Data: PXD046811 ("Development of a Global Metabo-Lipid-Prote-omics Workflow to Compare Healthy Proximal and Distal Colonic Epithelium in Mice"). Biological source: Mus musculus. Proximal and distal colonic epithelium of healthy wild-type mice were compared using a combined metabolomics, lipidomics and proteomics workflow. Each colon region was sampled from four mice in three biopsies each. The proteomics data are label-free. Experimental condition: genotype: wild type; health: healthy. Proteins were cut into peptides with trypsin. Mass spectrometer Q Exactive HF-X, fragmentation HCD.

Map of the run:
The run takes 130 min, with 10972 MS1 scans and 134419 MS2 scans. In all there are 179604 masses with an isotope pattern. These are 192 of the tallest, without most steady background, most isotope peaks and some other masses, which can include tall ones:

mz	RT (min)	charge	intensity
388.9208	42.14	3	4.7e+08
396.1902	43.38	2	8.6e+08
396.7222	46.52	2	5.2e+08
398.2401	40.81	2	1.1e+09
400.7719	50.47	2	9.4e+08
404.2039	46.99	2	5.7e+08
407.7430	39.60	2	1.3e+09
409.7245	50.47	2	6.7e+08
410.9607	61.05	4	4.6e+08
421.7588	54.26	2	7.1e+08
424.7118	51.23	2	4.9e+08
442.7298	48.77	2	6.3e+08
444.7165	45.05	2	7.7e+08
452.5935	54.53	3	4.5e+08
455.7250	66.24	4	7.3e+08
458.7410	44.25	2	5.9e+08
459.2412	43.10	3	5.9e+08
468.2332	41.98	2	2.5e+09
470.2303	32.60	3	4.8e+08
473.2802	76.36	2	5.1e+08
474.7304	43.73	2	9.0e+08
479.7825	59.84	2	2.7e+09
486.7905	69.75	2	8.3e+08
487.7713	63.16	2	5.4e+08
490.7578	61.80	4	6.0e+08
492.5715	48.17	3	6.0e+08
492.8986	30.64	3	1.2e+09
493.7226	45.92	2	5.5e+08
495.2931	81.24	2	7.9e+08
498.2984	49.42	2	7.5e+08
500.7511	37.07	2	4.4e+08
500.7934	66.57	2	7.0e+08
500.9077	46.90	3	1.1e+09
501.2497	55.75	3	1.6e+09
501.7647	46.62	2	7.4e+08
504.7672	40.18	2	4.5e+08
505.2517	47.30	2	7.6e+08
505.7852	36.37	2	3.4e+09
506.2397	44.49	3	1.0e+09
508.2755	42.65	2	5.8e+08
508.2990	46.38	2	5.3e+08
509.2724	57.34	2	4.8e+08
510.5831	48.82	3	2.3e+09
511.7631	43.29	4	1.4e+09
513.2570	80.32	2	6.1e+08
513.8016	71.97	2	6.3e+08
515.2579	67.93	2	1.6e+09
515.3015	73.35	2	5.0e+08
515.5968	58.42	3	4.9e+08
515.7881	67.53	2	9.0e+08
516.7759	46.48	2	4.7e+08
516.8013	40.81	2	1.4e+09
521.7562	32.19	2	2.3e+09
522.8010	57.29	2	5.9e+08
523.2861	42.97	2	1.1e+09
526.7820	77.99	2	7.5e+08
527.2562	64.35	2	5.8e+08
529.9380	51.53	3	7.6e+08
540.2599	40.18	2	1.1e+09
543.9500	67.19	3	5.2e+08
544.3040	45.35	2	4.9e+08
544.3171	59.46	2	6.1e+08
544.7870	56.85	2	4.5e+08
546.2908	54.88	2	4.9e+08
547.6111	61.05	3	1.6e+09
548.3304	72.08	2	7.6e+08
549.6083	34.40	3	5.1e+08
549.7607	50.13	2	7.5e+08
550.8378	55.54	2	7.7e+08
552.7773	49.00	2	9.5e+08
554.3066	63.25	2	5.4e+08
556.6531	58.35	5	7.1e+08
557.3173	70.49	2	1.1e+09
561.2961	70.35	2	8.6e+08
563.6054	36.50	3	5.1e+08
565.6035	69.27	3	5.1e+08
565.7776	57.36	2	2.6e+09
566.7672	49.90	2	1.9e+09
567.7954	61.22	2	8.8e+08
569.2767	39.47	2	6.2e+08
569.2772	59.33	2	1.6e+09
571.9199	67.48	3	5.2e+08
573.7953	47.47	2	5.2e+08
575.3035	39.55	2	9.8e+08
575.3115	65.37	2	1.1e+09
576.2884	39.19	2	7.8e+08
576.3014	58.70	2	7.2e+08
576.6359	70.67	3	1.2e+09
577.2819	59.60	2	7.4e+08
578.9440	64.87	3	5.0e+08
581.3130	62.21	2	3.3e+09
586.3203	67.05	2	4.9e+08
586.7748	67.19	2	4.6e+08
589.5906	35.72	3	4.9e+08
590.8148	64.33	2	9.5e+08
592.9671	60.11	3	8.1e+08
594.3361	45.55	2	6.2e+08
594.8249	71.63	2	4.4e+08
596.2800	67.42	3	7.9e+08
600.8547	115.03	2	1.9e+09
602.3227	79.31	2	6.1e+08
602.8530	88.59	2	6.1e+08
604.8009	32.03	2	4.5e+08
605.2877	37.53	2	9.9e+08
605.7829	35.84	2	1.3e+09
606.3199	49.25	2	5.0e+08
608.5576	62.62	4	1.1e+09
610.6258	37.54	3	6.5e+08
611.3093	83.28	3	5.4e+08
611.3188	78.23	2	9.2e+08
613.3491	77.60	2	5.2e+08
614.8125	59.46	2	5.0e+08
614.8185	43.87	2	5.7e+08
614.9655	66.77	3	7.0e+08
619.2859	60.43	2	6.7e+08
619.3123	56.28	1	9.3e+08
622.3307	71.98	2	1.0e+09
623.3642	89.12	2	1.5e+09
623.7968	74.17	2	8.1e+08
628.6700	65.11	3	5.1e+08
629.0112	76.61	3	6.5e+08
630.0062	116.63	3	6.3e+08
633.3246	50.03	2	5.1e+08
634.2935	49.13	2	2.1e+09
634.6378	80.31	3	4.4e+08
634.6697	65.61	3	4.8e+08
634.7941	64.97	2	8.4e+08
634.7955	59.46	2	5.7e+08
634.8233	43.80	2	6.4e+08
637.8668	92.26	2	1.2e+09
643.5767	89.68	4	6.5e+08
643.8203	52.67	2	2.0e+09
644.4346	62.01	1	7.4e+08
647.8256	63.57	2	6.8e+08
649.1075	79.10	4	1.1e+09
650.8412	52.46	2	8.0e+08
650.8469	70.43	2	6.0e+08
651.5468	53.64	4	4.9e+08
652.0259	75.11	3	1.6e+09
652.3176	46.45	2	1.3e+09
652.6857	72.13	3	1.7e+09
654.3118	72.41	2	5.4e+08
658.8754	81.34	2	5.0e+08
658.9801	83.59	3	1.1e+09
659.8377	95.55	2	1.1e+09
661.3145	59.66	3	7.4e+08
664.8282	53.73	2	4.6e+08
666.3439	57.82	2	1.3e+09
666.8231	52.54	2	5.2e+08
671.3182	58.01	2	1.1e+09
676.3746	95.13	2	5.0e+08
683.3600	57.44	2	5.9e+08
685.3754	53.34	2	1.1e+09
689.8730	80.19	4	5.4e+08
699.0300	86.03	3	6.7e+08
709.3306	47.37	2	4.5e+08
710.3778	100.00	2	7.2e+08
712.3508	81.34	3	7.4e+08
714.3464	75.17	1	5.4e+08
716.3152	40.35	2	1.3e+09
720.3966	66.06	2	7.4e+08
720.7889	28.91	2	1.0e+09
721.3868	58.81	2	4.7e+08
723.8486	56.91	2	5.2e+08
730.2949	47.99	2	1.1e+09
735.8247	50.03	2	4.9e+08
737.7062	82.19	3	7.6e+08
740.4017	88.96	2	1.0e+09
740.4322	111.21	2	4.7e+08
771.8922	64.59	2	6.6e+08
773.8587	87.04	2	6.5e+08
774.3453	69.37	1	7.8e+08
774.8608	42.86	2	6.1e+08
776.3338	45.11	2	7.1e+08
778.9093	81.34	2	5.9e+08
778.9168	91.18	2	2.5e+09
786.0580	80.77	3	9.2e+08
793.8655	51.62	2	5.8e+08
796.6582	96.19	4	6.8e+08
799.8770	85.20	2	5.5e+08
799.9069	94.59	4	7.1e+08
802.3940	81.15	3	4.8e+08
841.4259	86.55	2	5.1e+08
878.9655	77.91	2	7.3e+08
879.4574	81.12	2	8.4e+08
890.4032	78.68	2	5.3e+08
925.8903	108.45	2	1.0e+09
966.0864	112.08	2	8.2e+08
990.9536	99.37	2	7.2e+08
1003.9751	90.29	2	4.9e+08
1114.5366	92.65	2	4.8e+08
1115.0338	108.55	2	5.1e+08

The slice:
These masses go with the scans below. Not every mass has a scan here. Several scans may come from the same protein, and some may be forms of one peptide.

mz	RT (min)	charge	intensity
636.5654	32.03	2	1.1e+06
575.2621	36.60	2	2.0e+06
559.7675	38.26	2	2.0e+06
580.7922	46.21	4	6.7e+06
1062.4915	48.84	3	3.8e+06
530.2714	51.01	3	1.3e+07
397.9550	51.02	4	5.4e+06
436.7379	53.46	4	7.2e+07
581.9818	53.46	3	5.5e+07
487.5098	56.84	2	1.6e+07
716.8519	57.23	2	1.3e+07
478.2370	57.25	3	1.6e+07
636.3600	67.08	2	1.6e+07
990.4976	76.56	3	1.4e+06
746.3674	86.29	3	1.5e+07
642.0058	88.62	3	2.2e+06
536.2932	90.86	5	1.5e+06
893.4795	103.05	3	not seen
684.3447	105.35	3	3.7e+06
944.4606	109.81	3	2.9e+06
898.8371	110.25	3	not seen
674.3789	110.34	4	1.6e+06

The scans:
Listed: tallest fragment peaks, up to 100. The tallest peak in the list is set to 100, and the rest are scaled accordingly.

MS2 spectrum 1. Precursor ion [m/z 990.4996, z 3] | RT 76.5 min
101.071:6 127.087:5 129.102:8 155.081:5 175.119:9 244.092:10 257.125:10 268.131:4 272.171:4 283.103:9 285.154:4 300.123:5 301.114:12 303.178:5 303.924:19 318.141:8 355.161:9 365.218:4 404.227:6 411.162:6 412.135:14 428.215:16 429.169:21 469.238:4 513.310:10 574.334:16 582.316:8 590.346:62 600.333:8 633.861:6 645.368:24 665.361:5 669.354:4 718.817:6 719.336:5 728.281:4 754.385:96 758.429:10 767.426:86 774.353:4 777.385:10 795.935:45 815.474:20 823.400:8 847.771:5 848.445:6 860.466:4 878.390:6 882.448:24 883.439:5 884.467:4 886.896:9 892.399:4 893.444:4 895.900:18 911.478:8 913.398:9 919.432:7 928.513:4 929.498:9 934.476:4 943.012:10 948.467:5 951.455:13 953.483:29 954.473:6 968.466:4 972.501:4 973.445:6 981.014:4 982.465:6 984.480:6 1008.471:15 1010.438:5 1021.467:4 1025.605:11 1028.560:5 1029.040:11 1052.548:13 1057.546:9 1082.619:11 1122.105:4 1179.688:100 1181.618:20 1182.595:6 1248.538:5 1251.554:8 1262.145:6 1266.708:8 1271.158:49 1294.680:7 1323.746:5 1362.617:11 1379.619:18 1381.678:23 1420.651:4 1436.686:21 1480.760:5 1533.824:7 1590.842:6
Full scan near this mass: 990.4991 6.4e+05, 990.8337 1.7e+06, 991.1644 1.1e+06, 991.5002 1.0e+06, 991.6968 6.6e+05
Suggested sequence: GDAGQP(ox)GEKGPP(ox)GAQGPP(ox)GSPGPLGIAGLTGAR
Conf.: likely
From: Collagen alpha-1(III) chain (Col3a1, P08121), if the peptide is right
Marked peaks:
ion	m/z
imm Q	101.071
int GP-CO	127.087
int GP	155.081
y1	175.119
b3	244.092
int AGQ	257.125
int GPP(ox)	268.131
b4-H2O	283.103
b4	301.114
y3	303.178
int PP(ox)GS	355.161
int PGPL	365.218
y4	404.227
b5-H2O	411.162
int P(ox)GEK	428.215
b5	429.169
y11++	513.310
y6	574.334
y13++	590.346
y14++	633.861
y7	645.368
b16++	718.817
b8	728.281
y17-H2O++	758.429
y17++	767.426
y18++	795.935
y9	815.474
b20-H2O++	886.896
b20++	895.900
b10	913.398
a11	982.465
precursor-H2O+++	984.480
b11	1010.438
b23++	1021.467
y11	1025.605
y23++	1029.040
y24++	1057.546
y12	1082.619
y13	1179.688
b14	1251.554
y28-H2O++	1262.145
y14	1266.708
y28++	1271.158
y15	1323.746
b15-NH3	1362.617
b15	1379.619
y17	1533.824
y18	1590.842

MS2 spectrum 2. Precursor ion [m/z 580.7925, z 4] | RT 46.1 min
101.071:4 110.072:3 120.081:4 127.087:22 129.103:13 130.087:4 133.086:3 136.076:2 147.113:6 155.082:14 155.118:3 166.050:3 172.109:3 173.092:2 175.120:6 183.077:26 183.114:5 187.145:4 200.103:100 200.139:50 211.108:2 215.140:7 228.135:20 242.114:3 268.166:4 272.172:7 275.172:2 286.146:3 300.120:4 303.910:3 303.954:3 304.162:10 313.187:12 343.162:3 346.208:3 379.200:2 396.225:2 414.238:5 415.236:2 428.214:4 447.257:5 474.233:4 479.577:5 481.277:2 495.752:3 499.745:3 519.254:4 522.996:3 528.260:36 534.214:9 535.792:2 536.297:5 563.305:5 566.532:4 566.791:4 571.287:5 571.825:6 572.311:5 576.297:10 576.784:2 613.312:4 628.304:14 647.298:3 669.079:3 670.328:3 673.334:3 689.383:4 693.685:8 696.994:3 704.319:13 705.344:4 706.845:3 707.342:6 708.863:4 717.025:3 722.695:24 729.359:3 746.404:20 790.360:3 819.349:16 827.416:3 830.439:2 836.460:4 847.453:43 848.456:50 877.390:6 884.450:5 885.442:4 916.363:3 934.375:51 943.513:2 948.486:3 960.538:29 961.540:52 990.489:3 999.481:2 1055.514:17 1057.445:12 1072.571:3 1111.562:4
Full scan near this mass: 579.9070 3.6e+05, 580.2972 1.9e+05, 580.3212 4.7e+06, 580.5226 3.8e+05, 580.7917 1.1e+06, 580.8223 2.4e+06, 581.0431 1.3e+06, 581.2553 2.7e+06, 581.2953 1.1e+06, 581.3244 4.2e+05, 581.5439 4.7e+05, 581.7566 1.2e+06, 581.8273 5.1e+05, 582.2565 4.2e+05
Suggested sequence: GPSGFRGPAGPNGIP(ox)GEKGPP(ox)GER
Conf.: likely
From: Collagen alpha-1(III) chain (Col3a1, P08121), if the peptide is right
Marked peaks:
ion	m/z
imm F	120.081
a2	127.087
b2	155.082
y1	175.120
b3	242.114
y5++	286.146
int P(ox)GE	300.120
y2	304.162
int KGPP(ox)	396.225
int P(ox)GEK	428.214
y4	474.233
y14+++	479.577
y10-H2O++	519.254
y10++	528.260
y5	571.287
b13++	576.784
y12++	613.312
y6	628.304
y13++	670.328
y21+++	693.685
y22+++	722.695
b9	827.416
y8	885.442
y10	1055.514

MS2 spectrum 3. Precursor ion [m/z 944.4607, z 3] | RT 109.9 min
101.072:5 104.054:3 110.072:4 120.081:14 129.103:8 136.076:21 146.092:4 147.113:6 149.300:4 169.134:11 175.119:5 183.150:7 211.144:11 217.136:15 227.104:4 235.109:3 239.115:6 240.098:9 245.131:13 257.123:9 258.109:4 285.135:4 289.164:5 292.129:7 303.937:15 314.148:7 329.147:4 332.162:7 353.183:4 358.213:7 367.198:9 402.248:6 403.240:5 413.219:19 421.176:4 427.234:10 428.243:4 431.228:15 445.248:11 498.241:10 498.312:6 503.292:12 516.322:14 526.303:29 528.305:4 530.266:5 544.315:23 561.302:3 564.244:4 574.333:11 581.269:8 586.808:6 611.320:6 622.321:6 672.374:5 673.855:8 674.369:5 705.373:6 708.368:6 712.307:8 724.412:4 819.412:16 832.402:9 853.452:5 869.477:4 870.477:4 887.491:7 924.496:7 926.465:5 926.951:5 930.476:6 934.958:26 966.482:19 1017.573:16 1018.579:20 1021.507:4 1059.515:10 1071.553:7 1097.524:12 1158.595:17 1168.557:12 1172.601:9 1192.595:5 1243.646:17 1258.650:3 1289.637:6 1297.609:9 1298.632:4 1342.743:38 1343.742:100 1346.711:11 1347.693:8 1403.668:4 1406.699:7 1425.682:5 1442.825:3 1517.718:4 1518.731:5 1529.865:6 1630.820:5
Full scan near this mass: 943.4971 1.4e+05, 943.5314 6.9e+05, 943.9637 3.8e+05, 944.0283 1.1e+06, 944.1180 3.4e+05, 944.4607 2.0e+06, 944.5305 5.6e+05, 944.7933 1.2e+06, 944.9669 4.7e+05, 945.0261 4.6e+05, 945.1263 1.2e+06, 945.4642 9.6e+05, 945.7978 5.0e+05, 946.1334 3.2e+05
Suggested sequence: MVVSREEVELAYQEAMFNMATLNR
Conf.: confident
From: Selenide, water dikinase 2 (Sephs2, P97364)
Marked peaks:
ion	m/z
imm Q	101.072
imm M	104.054
imm F	120.081
imm Y	136.076
y1	175.119
y2	289.164
int QEA	329.147
y6++	353.183
y3	402.248
int YQE	421.176
y4	503.292
b9++	530.266
y5	574.333
b10++	586.808
b11++	622.321
y6	705.373
y7	819.412
b14++	832.402
b8	930.476
y8	966.482
b9	1059.515
y9	1097.524
y10	1168.557
b10	1172.601
b11	1243.646
y11	1297.609
b12	1406.699
y12	1425.682
b13-NH3	1517.718
b13-NH3 isotope	1518.731
Apparently also in the isolation window: IPFSVPEVPLVFQGQTK/2 at m/z 943.53, with y1 147.113, b2 211.144, b3 358.213, b4 445.248, b5 544.315, y5 561.302, y6 708.368, b8 869.477, y9 1017.573, y12 1342.743

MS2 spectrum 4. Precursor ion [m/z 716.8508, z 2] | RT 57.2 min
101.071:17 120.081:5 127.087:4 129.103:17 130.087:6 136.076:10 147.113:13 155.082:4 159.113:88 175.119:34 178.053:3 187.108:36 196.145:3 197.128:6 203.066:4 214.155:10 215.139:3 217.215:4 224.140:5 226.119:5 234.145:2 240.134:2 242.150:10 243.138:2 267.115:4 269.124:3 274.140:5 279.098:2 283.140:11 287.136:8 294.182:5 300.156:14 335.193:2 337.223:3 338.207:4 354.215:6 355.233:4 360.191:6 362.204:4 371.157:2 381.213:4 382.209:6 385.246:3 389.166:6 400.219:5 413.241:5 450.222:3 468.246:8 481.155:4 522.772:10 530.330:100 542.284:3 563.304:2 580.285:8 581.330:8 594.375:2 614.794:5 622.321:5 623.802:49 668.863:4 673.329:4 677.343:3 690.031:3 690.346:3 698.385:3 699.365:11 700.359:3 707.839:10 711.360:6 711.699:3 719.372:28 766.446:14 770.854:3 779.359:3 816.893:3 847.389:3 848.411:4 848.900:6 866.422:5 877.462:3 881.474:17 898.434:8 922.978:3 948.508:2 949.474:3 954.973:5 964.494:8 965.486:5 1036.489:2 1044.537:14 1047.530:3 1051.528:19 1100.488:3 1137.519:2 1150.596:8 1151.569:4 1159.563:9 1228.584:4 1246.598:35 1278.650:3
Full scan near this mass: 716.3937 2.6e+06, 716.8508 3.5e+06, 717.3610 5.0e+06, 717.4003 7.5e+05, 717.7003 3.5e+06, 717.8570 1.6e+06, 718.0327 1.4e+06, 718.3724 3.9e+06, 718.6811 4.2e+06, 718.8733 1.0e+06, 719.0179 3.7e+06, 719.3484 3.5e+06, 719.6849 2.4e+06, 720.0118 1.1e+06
Suggested sequence: SVSDYDGKLSSFK
Conf.: confident
From: Protein disulfide-isomerase (P4hb, P09103)
Marked peaks:
ion	m/z
imm F	120.081
y1-H2O	129.103
y1-NH3	130.087
imm Y	136.076
y1	147.113
a2	159.113
b2	187.108
int SD	203.066
b3	274.140
int DY	279.098
y2	294.182
b4-H2O	371.157
y3	381.213
b4	389.166
y4	468.246
int SDYD	481.155
y9++	522.772
y10++	580.285
y5	581.330
y11-H2O++	614.794
y11++	623.802
y7	766.446
y8	881.474
y9	1044.537
y10	1159.563
y11-H2O	1228.584
y11	1246.598
Apparently also in the isolation window: GPQVSSSLNLDTSK/2 at m/z 716.87, with b2 155.082, y2 234.145, b3 283.140, y3 335.193, b4 382.209, y4 450.222, y5 563.304, y6 677.343, y8 877.462, y9 964.494, y10 1051.528, y11 1150.596, y12 1278.650

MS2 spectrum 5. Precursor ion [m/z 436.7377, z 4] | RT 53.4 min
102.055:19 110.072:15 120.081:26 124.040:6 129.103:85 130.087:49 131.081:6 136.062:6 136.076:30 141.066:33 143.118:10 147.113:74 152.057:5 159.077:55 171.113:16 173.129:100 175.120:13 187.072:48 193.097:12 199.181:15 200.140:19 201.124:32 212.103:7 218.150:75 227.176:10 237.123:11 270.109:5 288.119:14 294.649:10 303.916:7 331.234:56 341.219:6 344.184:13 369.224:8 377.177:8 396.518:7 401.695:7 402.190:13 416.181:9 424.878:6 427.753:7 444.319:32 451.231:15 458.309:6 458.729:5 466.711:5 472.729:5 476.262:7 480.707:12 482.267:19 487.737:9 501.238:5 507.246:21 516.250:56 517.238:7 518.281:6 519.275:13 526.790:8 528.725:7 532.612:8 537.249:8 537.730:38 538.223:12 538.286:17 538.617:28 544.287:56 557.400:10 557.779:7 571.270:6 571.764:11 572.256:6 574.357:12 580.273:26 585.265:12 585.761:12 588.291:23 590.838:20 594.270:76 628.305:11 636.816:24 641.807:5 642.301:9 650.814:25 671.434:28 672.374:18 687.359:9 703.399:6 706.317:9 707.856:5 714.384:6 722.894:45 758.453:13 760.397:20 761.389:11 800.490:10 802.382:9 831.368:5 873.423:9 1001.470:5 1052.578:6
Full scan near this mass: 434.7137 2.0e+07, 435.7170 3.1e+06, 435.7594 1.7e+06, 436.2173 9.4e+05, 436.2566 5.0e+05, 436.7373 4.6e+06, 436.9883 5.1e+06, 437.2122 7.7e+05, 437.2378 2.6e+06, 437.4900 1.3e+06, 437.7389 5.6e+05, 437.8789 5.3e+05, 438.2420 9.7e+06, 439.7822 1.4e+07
Suggested sequence: LGETYKDHENIIIAK
Conf.: confident
From: Protein disulfide-isomerase (P4hb, P09103)
Marked peaks:
ion	m/z
imm E	102.055
imm H	110.072
y1-H2O	129.103
y1-NH3	130.087
imm Y	136.076
a2	143.118
y1	147.113
int GE-CO	159.077
b2	171.113
int GE	187.072
int II-CO	199.181
y2-H2O	200.140
y2-NH3	201.124
y2	218.150
int II	227.176
int GET-H2O	270.109
int GET	288.119
y3	331.234
int NII	341.219
b10+++	396.518
y4	444.319
b8++	472.729
y12+++	482.267
y9-NH3++	518.281
y9++	526.790
b9++	537.249
y14+++	544.287
y5	557.400
b10-H2O++	585.265
b10-NH3++	585.761
y10++	590.838
b10++	594.270
b11-H2O++	641.807
b11-NH3++	642.301
b11++	650.814
y11++	672.374
y12-NH3++	714.384
y12++	722.894
y7	800.490
y9	1052.578

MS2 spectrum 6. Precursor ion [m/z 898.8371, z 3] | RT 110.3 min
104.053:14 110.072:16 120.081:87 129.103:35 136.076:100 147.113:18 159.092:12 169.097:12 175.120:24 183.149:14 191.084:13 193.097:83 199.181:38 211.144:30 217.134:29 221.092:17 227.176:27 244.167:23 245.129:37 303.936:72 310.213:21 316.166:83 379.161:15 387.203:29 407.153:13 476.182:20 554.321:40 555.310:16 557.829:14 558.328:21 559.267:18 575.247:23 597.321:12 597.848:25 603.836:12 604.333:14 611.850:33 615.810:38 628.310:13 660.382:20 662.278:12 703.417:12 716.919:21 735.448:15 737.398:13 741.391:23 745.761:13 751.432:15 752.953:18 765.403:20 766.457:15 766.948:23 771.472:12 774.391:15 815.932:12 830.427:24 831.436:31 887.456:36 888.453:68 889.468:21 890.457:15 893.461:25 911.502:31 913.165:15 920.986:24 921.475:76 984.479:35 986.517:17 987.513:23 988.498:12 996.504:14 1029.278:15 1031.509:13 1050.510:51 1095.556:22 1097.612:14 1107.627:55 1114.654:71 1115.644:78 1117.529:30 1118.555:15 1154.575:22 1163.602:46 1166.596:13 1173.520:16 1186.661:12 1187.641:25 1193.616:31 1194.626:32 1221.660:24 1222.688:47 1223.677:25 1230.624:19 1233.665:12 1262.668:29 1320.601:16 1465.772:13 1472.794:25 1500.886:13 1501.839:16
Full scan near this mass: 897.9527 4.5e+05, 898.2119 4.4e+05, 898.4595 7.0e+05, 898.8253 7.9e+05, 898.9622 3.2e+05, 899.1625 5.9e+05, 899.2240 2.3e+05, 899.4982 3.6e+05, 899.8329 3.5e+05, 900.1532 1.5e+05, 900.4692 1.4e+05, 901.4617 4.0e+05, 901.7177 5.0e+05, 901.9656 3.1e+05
Suggested sequence: LLDFIKHNQLPLVIEFTEQTAPK
Conf.: confident
From: Protein disulfide-isomerase (P4hb, P09103)
Marked peaks:
ion	m/z
imm H	110.072
imm F	120.081
y1-H2O	129.103
y1	147.113
a2	199.181
b2	227.176
y2	244.167
int PLV	310.213
b9++	555.310
b10++	611.850
b11++	660.382
b12++	716.919
b13++	766.457
y7	774.391
y8	921.475
y9	1050.510
y10	1163.602
b10	1222.688
y11	1262.668
y13	1472.794

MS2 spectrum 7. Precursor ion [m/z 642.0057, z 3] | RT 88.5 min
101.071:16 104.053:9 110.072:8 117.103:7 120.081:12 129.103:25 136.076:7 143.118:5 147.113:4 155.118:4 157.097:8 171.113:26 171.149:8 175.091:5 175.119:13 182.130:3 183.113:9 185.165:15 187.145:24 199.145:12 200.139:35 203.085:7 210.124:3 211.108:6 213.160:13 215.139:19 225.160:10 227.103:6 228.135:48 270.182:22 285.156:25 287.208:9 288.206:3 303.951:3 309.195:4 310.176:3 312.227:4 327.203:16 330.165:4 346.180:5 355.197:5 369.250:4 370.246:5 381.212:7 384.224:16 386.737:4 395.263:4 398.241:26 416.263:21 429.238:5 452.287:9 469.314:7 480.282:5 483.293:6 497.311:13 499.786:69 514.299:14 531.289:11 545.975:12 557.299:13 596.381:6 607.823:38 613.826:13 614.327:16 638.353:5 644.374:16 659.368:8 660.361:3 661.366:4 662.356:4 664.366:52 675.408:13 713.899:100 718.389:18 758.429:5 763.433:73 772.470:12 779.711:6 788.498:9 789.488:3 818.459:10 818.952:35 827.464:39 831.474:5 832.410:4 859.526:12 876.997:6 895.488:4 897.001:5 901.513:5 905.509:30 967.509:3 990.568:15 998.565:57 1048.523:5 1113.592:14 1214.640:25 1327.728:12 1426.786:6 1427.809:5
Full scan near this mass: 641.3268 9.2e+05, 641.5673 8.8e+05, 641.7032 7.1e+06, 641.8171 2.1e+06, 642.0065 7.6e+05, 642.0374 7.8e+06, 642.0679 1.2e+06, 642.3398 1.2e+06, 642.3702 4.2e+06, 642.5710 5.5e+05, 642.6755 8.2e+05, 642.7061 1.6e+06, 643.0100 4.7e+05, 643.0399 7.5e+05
Suggested sequence: YKDGVVTIGC(cam)IGFPNVGK
Conf.: probable
From: Guanine nucleotide-binding protein-like 1 (Gnl1, P36916)
Marked peaks:
ion	m/z
imm F	120.081
y1-H2O	129.103
imm Y	136.076
y1	147.113
y5	514.299
y6	661.366
b6	662.356
y7	718.389
y8	831.474
y10	1048.523
Apparently also in the isolation window: LGVQVVITDPEKLDQIR/3 at m/z 641.70, with b2 171.113, y1 175.119, b3 270.182, y2 288.206, b4 398.241, y3 416.263, b5 497.311, y4 531.289, b6 596.381, y5 644.374, y6 772.470, y7 901.513, y8 998.565, y9 1113.592, y10 1214.640, y11 1327.728, y12 1426.786

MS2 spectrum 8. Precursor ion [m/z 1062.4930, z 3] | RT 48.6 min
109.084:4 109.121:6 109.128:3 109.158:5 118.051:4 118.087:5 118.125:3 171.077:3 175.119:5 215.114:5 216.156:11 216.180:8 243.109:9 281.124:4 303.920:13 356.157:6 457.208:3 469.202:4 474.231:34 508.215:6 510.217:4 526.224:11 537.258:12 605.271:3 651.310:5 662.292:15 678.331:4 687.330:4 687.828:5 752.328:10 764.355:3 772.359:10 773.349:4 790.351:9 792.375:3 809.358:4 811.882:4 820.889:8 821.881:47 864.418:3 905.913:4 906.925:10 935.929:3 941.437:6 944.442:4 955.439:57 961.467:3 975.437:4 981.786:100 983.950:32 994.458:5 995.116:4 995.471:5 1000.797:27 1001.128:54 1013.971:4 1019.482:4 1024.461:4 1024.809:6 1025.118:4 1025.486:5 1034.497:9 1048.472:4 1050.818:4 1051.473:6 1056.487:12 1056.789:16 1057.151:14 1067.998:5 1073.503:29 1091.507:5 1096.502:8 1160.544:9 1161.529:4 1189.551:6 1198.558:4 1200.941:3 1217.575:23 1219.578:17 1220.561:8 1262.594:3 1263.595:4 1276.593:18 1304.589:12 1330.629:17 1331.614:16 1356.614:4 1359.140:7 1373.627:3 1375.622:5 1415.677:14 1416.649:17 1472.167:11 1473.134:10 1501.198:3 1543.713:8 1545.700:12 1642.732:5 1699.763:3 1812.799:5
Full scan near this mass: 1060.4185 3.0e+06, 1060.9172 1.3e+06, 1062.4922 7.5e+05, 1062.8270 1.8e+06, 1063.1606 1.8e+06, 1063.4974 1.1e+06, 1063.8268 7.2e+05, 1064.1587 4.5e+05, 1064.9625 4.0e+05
Suggested sequence: GGAGP(ox)P(ox)GPEGGKGPAGPP(ox)GPP(ox)GASGSP(ox)GLQGMP(ox)GER
Conf.: likely
From: Collagen alpha-1(III) chain (Col3a1, P08121), if the peptide is right
Marked peaks:
ion	m/z
int GP(ox)	171.077
y1	175.119
a4	215.114
b4	243.109
b5	356.157
y4-NH3	457.208
b6	469.202
y4	474.231
b7-H2O	508.215
int P(ox)P(ox)GPE	510.217
b7	526.224
y10++	537.258
y5	605.271
y6	662.292
b17-H2O++	678.331
b17++	687.330
b17++ isotope	687.828
b9	752.328
y16-H2O++	764.355
b19++	772.359
y16++	773.349
y7	790.351
b10	809.358
b20-H2O++	811.882
b20++	820.889
y17++	821.881
b22++	905.913
y19++	906.925
b23++	941.437
y20++	955.439
y21-NH3++	975.437
y21++	983.950
b12	994.458
y33+++	1000.797
y33+++ isotope	1001.128
y22++	1019.482
b26-NH3++	1048.472
b13	1051.473
precursor-H2O+++	1056.487
y23++	1067.998
y10	1073.503
y24++	1096.502
y11	1160.544
b29-H2O++	1189.551
b29++	1198.558
y12	1217.575
b15	1219.578
b30++	1262.594
b16	1276.593
y13	1304.589
y29++	1330.629
b32++	1356.614
y30++	1359.140
b17	1373.627
y14	1375.622
y31++	1415.677
y32++	1472.167
b19	1543.713
y16	1545.700
y17	1642.732
y18	1699.763
y19	1812.799

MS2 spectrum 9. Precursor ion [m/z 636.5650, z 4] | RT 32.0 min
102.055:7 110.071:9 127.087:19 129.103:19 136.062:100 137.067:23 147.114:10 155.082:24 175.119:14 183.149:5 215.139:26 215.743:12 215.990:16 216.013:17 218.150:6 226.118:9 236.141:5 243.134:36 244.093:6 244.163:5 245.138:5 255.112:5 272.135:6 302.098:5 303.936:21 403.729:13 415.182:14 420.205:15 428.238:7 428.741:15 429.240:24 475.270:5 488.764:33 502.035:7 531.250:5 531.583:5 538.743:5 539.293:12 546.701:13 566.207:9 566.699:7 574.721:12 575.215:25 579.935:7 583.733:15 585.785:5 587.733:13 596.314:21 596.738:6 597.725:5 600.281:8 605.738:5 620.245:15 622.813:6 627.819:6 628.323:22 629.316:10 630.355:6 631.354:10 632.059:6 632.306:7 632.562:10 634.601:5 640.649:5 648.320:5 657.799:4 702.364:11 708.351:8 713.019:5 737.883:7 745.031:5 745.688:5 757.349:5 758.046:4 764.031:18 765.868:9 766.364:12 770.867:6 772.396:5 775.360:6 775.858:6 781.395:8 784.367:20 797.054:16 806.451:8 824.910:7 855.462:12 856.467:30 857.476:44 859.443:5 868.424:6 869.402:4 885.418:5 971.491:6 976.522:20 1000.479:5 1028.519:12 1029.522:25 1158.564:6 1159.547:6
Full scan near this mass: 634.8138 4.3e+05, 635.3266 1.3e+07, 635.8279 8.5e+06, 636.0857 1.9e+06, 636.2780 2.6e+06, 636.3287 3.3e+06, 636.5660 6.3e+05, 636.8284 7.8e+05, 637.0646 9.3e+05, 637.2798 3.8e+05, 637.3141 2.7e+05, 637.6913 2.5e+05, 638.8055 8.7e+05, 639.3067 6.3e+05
Suggested sequence: GPVGP(ox)HGPP(ox)GKDGTSGHP(ox)GPIGPP(ox)GPR
Conf.: unlikely
Also possible: GPVGPHGP(ox)P(ox)GKDGTSGHP(ox)GPIGPP(ox)GPR (unlikely)
Positional isomers that this scan does not fully resolve.
From: Collagen alpha-1(III) chain (Col3a1, P08121), if the peptide is right
Marked peaks (top candidate):
ion	m/z
imm H	110.071
a2	127.087
b2	155.082
y1	175.119
b3-H2O	236.141
b6-H2O++	272.135
y8++	403.729
y10++	488.764
y5	539.293
b19+++	579.935
y6	596.314
b7-H2O	600.281
y13++	629.316
precursor-H2O++++	632.059
precursor-NH3++++	632.306
precursor-NH3++++ isotope	632.562
y15++	708.351
y23+++	745.031
y16-NH3++	757.349
y24+++	764.031
y16++	765.868
y16++ isotope	766.364
b17-H2O++	775.360
b17-NH3++	775.858
b17++	784.367
y25+++	797.054
y8	806.451
b19++	869.402
b10	885.418
y10	976.522

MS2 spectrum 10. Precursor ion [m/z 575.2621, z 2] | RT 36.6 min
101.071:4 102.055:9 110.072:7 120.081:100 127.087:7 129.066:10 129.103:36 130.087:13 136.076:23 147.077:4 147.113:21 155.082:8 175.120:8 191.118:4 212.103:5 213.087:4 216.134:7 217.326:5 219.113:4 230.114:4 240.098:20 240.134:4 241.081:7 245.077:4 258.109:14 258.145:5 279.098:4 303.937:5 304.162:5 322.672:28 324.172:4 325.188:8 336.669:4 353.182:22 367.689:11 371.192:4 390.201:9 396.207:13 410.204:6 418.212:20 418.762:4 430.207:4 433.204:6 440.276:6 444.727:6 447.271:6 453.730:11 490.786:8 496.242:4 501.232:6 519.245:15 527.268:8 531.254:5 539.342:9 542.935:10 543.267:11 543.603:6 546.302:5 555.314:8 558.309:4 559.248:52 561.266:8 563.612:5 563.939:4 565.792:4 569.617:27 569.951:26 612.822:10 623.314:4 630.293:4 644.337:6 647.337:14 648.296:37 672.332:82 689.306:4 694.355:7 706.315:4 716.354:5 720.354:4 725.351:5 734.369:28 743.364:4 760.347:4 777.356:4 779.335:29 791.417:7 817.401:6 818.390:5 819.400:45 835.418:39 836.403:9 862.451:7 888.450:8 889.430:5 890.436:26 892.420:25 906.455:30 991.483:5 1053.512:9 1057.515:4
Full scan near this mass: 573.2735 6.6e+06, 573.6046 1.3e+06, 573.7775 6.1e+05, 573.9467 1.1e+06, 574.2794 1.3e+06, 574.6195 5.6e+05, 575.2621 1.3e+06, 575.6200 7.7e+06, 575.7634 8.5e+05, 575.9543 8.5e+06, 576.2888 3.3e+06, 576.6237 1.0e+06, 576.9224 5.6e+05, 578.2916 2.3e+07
Suggested sequence: EQLMSQEER
Conf.: confident
From: Guanine nucleotide-binding protein-like 1 (Gnl1, P36916)
Marked peaks:
ion	m/z
imm Q	101.071
a1	102.055
y1	175.120
a2	230.114
b2-H2O	240.098
b2-NH3	241.081
b2	258.109
y2	304.162
b3-H2O	353.182
b3	371.192
y3	433.204
y4	561.266
y5	648.296
y6	779.335
y7	892.420

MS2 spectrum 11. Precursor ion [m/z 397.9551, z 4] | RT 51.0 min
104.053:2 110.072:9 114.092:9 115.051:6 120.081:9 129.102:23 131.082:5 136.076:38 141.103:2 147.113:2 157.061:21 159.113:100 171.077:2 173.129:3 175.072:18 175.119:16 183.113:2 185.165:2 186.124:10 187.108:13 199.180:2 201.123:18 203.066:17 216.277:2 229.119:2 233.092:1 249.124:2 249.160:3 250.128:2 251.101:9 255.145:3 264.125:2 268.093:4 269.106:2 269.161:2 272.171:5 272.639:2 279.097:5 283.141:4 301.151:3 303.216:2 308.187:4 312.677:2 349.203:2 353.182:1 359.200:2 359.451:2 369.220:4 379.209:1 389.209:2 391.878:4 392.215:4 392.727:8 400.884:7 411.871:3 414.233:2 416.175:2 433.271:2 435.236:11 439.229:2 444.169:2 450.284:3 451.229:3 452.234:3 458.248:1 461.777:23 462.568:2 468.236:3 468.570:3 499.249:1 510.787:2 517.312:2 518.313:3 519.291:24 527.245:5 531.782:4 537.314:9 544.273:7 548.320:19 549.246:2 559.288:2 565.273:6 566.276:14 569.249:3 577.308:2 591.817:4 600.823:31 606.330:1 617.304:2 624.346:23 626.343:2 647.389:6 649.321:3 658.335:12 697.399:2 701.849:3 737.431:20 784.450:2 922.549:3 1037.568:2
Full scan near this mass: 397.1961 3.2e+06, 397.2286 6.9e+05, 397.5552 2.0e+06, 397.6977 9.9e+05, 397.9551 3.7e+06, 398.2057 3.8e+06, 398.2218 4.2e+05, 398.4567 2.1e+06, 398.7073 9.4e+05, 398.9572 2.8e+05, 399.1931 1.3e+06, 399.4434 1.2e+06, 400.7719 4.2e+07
Against scan 4, the neutral mass is about 156.10 Da heavier. The peaks in common include scan 4's b2. Moved by the same mass: that scan's y1 to 303.216 (y2 here), y2 to 450.284 (y3 here), y3 to 537.314 (y4 here), y4 to 624.346 (y5 here), y5 to 737.431 (y6 here).
Suggested sequence: SVSDYDGKLSSFKR
Conf.: confident
From: Protein disulfide-isomerase (P4hb, P09103)
Marked peaks:
ion	m/z
imm F	120.081
imm Y	136.076
int SS-H2O	157.061
a2	159.113
int LS-CO	173.129
int SS	175.072
y1	175.119
int LS-H2O	183.113
int GK	186.124
b2	187.108
int LS	201.123
int SD	203.066
int DY-CO	251.101
y4++	269.161
int DY	279.097
int DGK	301.151
y2	303.216
y8+++	308.187
y5++	312.677
y6++	369.220
y10+++	400.884
int DGKL	414.233
y7++	433.271
y11+++	439.229
y3	450.284
y8++	461.777
y12+++	468.236
y12+++ isotope	468.570
y9++	519.291
y4	537.314
y10-H2O++	591.817
y10++	600.823
y5-H2O	606.330
y5	624.346
y11++	658.335
y12++	701.849
y6	737.431
y8	922.549
y9	1037.568
Apparently also in the isolation window: KFMHVLYPR/3 at m/z 397.56, with y2 272.171, y3 435.236, b4 544.273, y4 548.320, y5 647.389, y6 784.450

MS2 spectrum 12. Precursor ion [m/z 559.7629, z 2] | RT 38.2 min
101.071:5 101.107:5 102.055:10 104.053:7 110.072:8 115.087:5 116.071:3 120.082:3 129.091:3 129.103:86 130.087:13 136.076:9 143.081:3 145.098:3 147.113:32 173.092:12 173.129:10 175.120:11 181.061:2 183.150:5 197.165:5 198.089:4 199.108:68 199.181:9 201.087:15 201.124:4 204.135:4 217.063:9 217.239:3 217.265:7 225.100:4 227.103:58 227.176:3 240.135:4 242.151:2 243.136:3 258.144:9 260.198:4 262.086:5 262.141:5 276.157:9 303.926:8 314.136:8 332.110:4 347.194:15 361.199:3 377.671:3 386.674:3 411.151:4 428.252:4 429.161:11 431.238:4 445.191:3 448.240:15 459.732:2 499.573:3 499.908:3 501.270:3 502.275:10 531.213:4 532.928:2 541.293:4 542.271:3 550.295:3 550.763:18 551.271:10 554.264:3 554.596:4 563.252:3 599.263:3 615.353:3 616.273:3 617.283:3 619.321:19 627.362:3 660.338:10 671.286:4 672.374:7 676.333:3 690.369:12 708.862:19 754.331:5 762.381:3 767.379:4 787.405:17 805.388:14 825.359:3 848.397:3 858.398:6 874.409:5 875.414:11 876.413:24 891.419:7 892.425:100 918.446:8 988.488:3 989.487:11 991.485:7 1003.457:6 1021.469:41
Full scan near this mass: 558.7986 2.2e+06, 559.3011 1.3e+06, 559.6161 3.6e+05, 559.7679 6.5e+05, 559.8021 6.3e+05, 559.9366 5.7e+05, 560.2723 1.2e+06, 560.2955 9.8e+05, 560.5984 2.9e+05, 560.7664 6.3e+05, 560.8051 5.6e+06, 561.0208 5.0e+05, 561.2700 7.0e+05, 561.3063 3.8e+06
Suggested sequence: PESDELTAEK
Conf.: confident
From: Protein disulfide-isomerase (P4hb, P09103)
Marked peaks:
ion	m/z
imm K	101.107
imm E	102.055
y1-H2O	129.103
y1-NH3	130.087
int TA-CO	145.098
y1	147.113
int TA	173.092
a2	199.108
int AE	201.087
b2	227.103
int EL	243.136
y2-H2O	258.144
y2	276.157
b3	314.136
int ESD	332.110
y3	347.194
b4-H2O	411.151
b4	429.161
int SDEL	445.191
y4	448.240
precursor-H2O++	550.763
b6	671.286
y6	690.369
b7-H2O	754.331
y7	805.388
b8-H2O	825.359
y8-H2O	874.409
y8	892.425
y9-H2O	1003.457
y9	1021.469

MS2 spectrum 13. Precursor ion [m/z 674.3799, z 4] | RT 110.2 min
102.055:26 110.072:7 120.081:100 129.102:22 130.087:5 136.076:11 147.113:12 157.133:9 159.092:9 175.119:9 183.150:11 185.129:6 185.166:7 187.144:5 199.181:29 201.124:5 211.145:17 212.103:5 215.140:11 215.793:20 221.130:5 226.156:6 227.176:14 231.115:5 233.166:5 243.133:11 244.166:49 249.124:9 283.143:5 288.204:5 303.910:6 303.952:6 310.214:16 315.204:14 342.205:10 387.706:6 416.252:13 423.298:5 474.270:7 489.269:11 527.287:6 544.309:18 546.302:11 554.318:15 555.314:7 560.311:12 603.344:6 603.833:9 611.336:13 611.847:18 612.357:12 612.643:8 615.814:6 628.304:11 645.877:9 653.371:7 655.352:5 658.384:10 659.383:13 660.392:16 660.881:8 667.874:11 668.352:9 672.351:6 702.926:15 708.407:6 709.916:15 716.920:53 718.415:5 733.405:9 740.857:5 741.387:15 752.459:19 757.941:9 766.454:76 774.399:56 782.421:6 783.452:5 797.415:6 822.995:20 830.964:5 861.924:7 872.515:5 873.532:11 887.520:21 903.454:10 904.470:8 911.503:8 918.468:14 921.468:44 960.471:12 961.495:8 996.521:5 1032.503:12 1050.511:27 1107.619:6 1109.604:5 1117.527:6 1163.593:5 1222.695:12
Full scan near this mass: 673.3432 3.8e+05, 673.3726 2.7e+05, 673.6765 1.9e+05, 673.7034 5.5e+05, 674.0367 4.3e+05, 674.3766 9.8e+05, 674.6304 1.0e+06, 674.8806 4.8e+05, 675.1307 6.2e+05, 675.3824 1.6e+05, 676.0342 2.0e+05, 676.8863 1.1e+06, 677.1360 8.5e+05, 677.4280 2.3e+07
The same neutral mass as scan 6, in a different charge state and at about the same time. The peaks in common include scan 6's b12++, b13++, y1, y2, y7, y8, y9 and y10.
Suggested sequence: LLDFIKHNQLPLVIEFTEQTAPK
Conf.: confident
From: Protein disulfide-isomerase (P4hb, P09103)
Marked peaks:
ion	m/z
imm E	102.055
imm H	110.072
imm F	120.081
y1-H2O	129.102
y1-NH3	130.087
y1	147.113
int LP-CO	183.150
a2	199.181
int LP	211.145
int IE-CO	215.140
int FT-CO	221.130
y2-H2O	226.156
b2	227.176
int FT-H2O	231.115
int IE	243.133
y2	244.166
int FT	249.124
int PLV	310.214
y3	315.204
b3	342.205
y7++	387.706
y4	416.252
int LPLV	423.298
b4	489.269
y5-NH3	527.287
y5	544.309
b9-H2O++	546.302
b9++	555.314
b10-NH3++	603.344
b10++	611.847
b12-NH3++	708.407
b12++	716.920
b13-NH3++	757.941
b13++	766.454
y7	774.399
b14++	822.995
b15++	887.520
y8-H2O	903.454
y8	921.468
y9-H2O	1032.503
y9	1050.511
b9	1109.604
y10	1163.593
b10	1222.695

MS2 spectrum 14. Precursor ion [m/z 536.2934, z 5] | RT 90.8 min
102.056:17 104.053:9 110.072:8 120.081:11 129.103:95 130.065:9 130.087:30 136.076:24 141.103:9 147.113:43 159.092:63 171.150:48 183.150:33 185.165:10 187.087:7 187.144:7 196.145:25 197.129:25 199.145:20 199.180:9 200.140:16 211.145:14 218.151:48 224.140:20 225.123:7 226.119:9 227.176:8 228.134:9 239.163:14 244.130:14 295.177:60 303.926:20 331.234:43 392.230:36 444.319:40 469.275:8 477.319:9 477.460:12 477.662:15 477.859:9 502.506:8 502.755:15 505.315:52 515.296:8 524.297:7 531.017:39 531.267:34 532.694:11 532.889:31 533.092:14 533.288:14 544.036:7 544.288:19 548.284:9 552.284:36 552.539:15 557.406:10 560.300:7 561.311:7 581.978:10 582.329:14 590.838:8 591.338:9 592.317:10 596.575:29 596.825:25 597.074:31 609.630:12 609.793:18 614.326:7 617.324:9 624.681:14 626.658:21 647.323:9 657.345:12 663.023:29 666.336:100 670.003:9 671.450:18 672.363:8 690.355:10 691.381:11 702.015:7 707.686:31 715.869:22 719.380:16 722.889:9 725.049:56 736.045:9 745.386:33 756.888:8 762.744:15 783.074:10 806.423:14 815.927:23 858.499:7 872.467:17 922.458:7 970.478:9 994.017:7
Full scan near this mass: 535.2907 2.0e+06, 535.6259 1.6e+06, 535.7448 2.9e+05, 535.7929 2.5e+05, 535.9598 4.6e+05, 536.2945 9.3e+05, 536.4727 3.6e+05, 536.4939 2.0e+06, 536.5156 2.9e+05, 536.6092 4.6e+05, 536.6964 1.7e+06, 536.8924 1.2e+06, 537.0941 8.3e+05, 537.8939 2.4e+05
Suggested sequence: none found

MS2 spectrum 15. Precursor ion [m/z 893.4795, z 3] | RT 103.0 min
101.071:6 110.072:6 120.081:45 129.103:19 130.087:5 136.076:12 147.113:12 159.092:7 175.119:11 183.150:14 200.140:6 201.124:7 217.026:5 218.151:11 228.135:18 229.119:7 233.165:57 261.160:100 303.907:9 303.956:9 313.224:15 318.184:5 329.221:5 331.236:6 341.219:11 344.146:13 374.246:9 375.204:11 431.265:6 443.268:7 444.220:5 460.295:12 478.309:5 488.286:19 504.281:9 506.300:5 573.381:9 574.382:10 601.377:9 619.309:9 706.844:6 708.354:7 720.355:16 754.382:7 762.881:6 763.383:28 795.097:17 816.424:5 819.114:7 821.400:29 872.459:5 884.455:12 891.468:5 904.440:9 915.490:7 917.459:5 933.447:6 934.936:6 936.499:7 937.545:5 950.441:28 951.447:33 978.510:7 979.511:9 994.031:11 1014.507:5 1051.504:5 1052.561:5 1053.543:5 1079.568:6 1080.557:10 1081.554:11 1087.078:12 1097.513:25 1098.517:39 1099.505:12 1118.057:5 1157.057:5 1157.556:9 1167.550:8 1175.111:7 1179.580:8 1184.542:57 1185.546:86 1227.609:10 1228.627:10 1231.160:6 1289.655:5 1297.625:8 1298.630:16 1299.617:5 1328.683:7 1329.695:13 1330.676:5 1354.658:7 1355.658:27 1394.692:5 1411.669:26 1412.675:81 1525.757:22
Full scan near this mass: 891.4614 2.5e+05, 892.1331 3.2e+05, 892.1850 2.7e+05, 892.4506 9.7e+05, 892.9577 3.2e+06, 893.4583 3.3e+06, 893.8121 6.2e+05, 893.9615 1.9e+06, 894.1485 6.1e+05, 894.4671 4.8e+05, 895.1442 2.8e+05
Against scan 5, this peptide measures about 934.49 Da heavier. Shared peaks include scan 5's y1, y2, y3 and y9. Shifted by that mass, divided by the ion's charge: scan 5's b11++ to 1118.057 (b19++ here), y9++ to 994.031 (y17++ here).
Suggested sequence: (pyro)-QLAPIWDKLGETYKDHENIIIAK
Conf.: probable
From: Protein disulfide-isomerase (P4hb, P09103)
Marked peaks:
ion	m/z
imm Q	101.071
imm H	110.072
y1-H2O	129.103
y1-NH3	130.087
imm Y	136.076
y1	147.113
imm W	159.092
y2-H2O	200.140
y2-NH3	201.124
y2	218.151
y3-H2O	313.224
y3	331.236
b4-H2O	375.204
b5-H2O	488.286
b5	506.300
y20+++	795.097
y15++	872.459
y16++	936.499
y8	937.545
y17++	994.031
y9	1052.561
y18++	1087.078
b19++	1118.057
b21++	1231.160

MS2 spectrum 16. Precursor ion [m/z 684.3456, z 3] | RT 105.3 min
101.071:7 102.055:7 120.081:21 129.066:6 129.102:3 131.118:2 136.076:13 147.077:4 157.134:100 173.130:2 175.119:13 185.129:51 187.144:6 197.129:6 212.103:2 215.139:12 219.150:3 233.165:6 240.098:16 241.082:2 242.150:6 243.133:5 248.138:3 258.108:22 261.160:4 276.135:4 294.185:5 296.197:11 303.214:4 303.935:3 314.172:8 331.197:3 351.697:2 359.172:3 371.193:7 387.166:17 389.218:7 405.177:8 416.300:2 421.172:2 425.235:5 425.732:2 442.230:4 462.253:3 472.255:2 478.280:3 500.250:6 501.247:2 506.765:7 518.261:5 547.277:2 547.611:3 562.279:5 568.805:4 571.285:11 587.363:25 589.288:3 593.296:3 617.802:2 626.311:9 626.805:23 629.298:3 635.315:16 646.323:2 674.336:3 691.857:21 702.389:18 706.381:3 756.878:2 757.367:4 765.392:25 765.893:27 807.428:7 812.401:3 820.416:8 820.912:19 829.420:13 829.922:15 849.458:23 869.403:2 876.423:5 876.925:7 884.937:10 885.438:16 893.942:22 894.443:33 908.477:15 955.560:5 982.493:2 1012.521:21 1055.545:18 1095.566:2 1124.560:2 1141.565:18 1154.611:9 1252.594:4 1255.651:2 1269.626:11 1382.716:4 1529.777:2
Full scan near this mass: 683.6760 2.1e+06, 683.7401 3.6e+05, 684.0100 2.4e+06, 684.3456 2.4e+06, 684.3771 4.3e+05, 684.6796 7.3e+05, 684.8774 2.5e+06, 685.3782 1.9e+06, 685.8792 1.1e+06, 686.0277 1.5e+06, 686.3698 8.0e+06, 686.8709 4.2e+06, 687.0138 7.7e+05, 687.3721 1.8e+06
Suggested sequence: no reliable match
Some peaks fit a peptide that may have been co-isolated: LTVFTTLMDVTK/2 at m/z 684.88, with b2 215.139, y4 462.253, y5 593.296, y6 706.381, y7 807.428, y8 908.477, y9 1055.545, y10 1154.611

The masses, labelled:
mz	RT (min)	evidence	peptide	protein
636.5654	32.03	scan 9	GPVGP(ox)HGPP(ox)GKDGTSGHP(ox)GPIGPP(ox)GPR (only a guess)	Col3a1, if the peptide is right
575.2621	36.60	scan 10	EQLMSQEER	Gnl1
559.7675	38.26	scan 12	PESDELTAEK	P4hb
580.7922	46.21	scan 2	GPSGFRGPAGPNGIP(ox)GEKGPP(ox)GER (uncertain)	Col3a1, if the peptide is right
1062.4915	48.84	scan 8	GGAGP(ox)P(ox)GPEGGKGPAGPP(ox)GPP(ox)GASGSP(ox)GLQGMP(ox)GER (uncertain)	Col3a1, if the peptide is right
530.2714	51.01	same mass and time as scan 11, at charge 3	SVSDYDGKLSSFKR	P4hb
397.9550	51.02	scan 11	SVSDYDGKLSSFKR	P4hb
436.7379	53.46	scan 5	LGETYKDHENIIIAK	P4hb
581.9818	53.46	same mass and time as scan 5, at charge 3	LGETYKDHENIIIAK	P4hb
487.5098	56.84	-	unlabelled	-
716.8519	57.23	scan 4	SVSDYDGKLSSFK	P4hb
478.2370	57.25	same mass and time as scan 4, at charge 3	SVSDYDGKLSSFK	P4hb
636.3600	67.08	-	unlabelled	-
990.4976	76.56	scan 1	GDAGQP(ox)GEKGPP(ox)GAQGPP(ox)GSPGPLGIAGLTGAR (uncertain)	Col3a1, if the peptide is right
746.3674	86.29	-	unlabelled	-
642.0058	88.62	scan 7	YKDGVVTIGC(cam)IGFPNVGK	Gnl1
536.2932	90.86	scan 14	unlabelled	-
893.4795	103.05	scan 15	(pyro)-QLAPIWDKLGETYKDHENIIIAK	P4hb
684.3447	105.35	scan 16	unlabelled	-
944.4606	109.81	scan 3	MVVSREEVELAYQEAMFNMATLNR	Sephs2
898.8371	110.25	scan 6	LLDFIKHNQLPLVIEFTEQTAPK	P4hb
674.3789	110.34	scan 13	LLDFIKHNQLPLVIEFTEQTAPK	P4hb

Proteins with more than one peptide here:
- Scans 4, 5, 6, 11, 12, 13 and 15: 6 peptides of Protein disulfide-isomerase (P4hb, P09103). These scans cover residues 227-249, 266-279, 331-340 and 404-426 of its 509 residues.
- Scans 7 and 10: 2 peptides of Guanine nucleotide-binding protein-like 1 (Gnl1, P36916). These scans cover residues 142-150 and 356-373 of its 607 residues.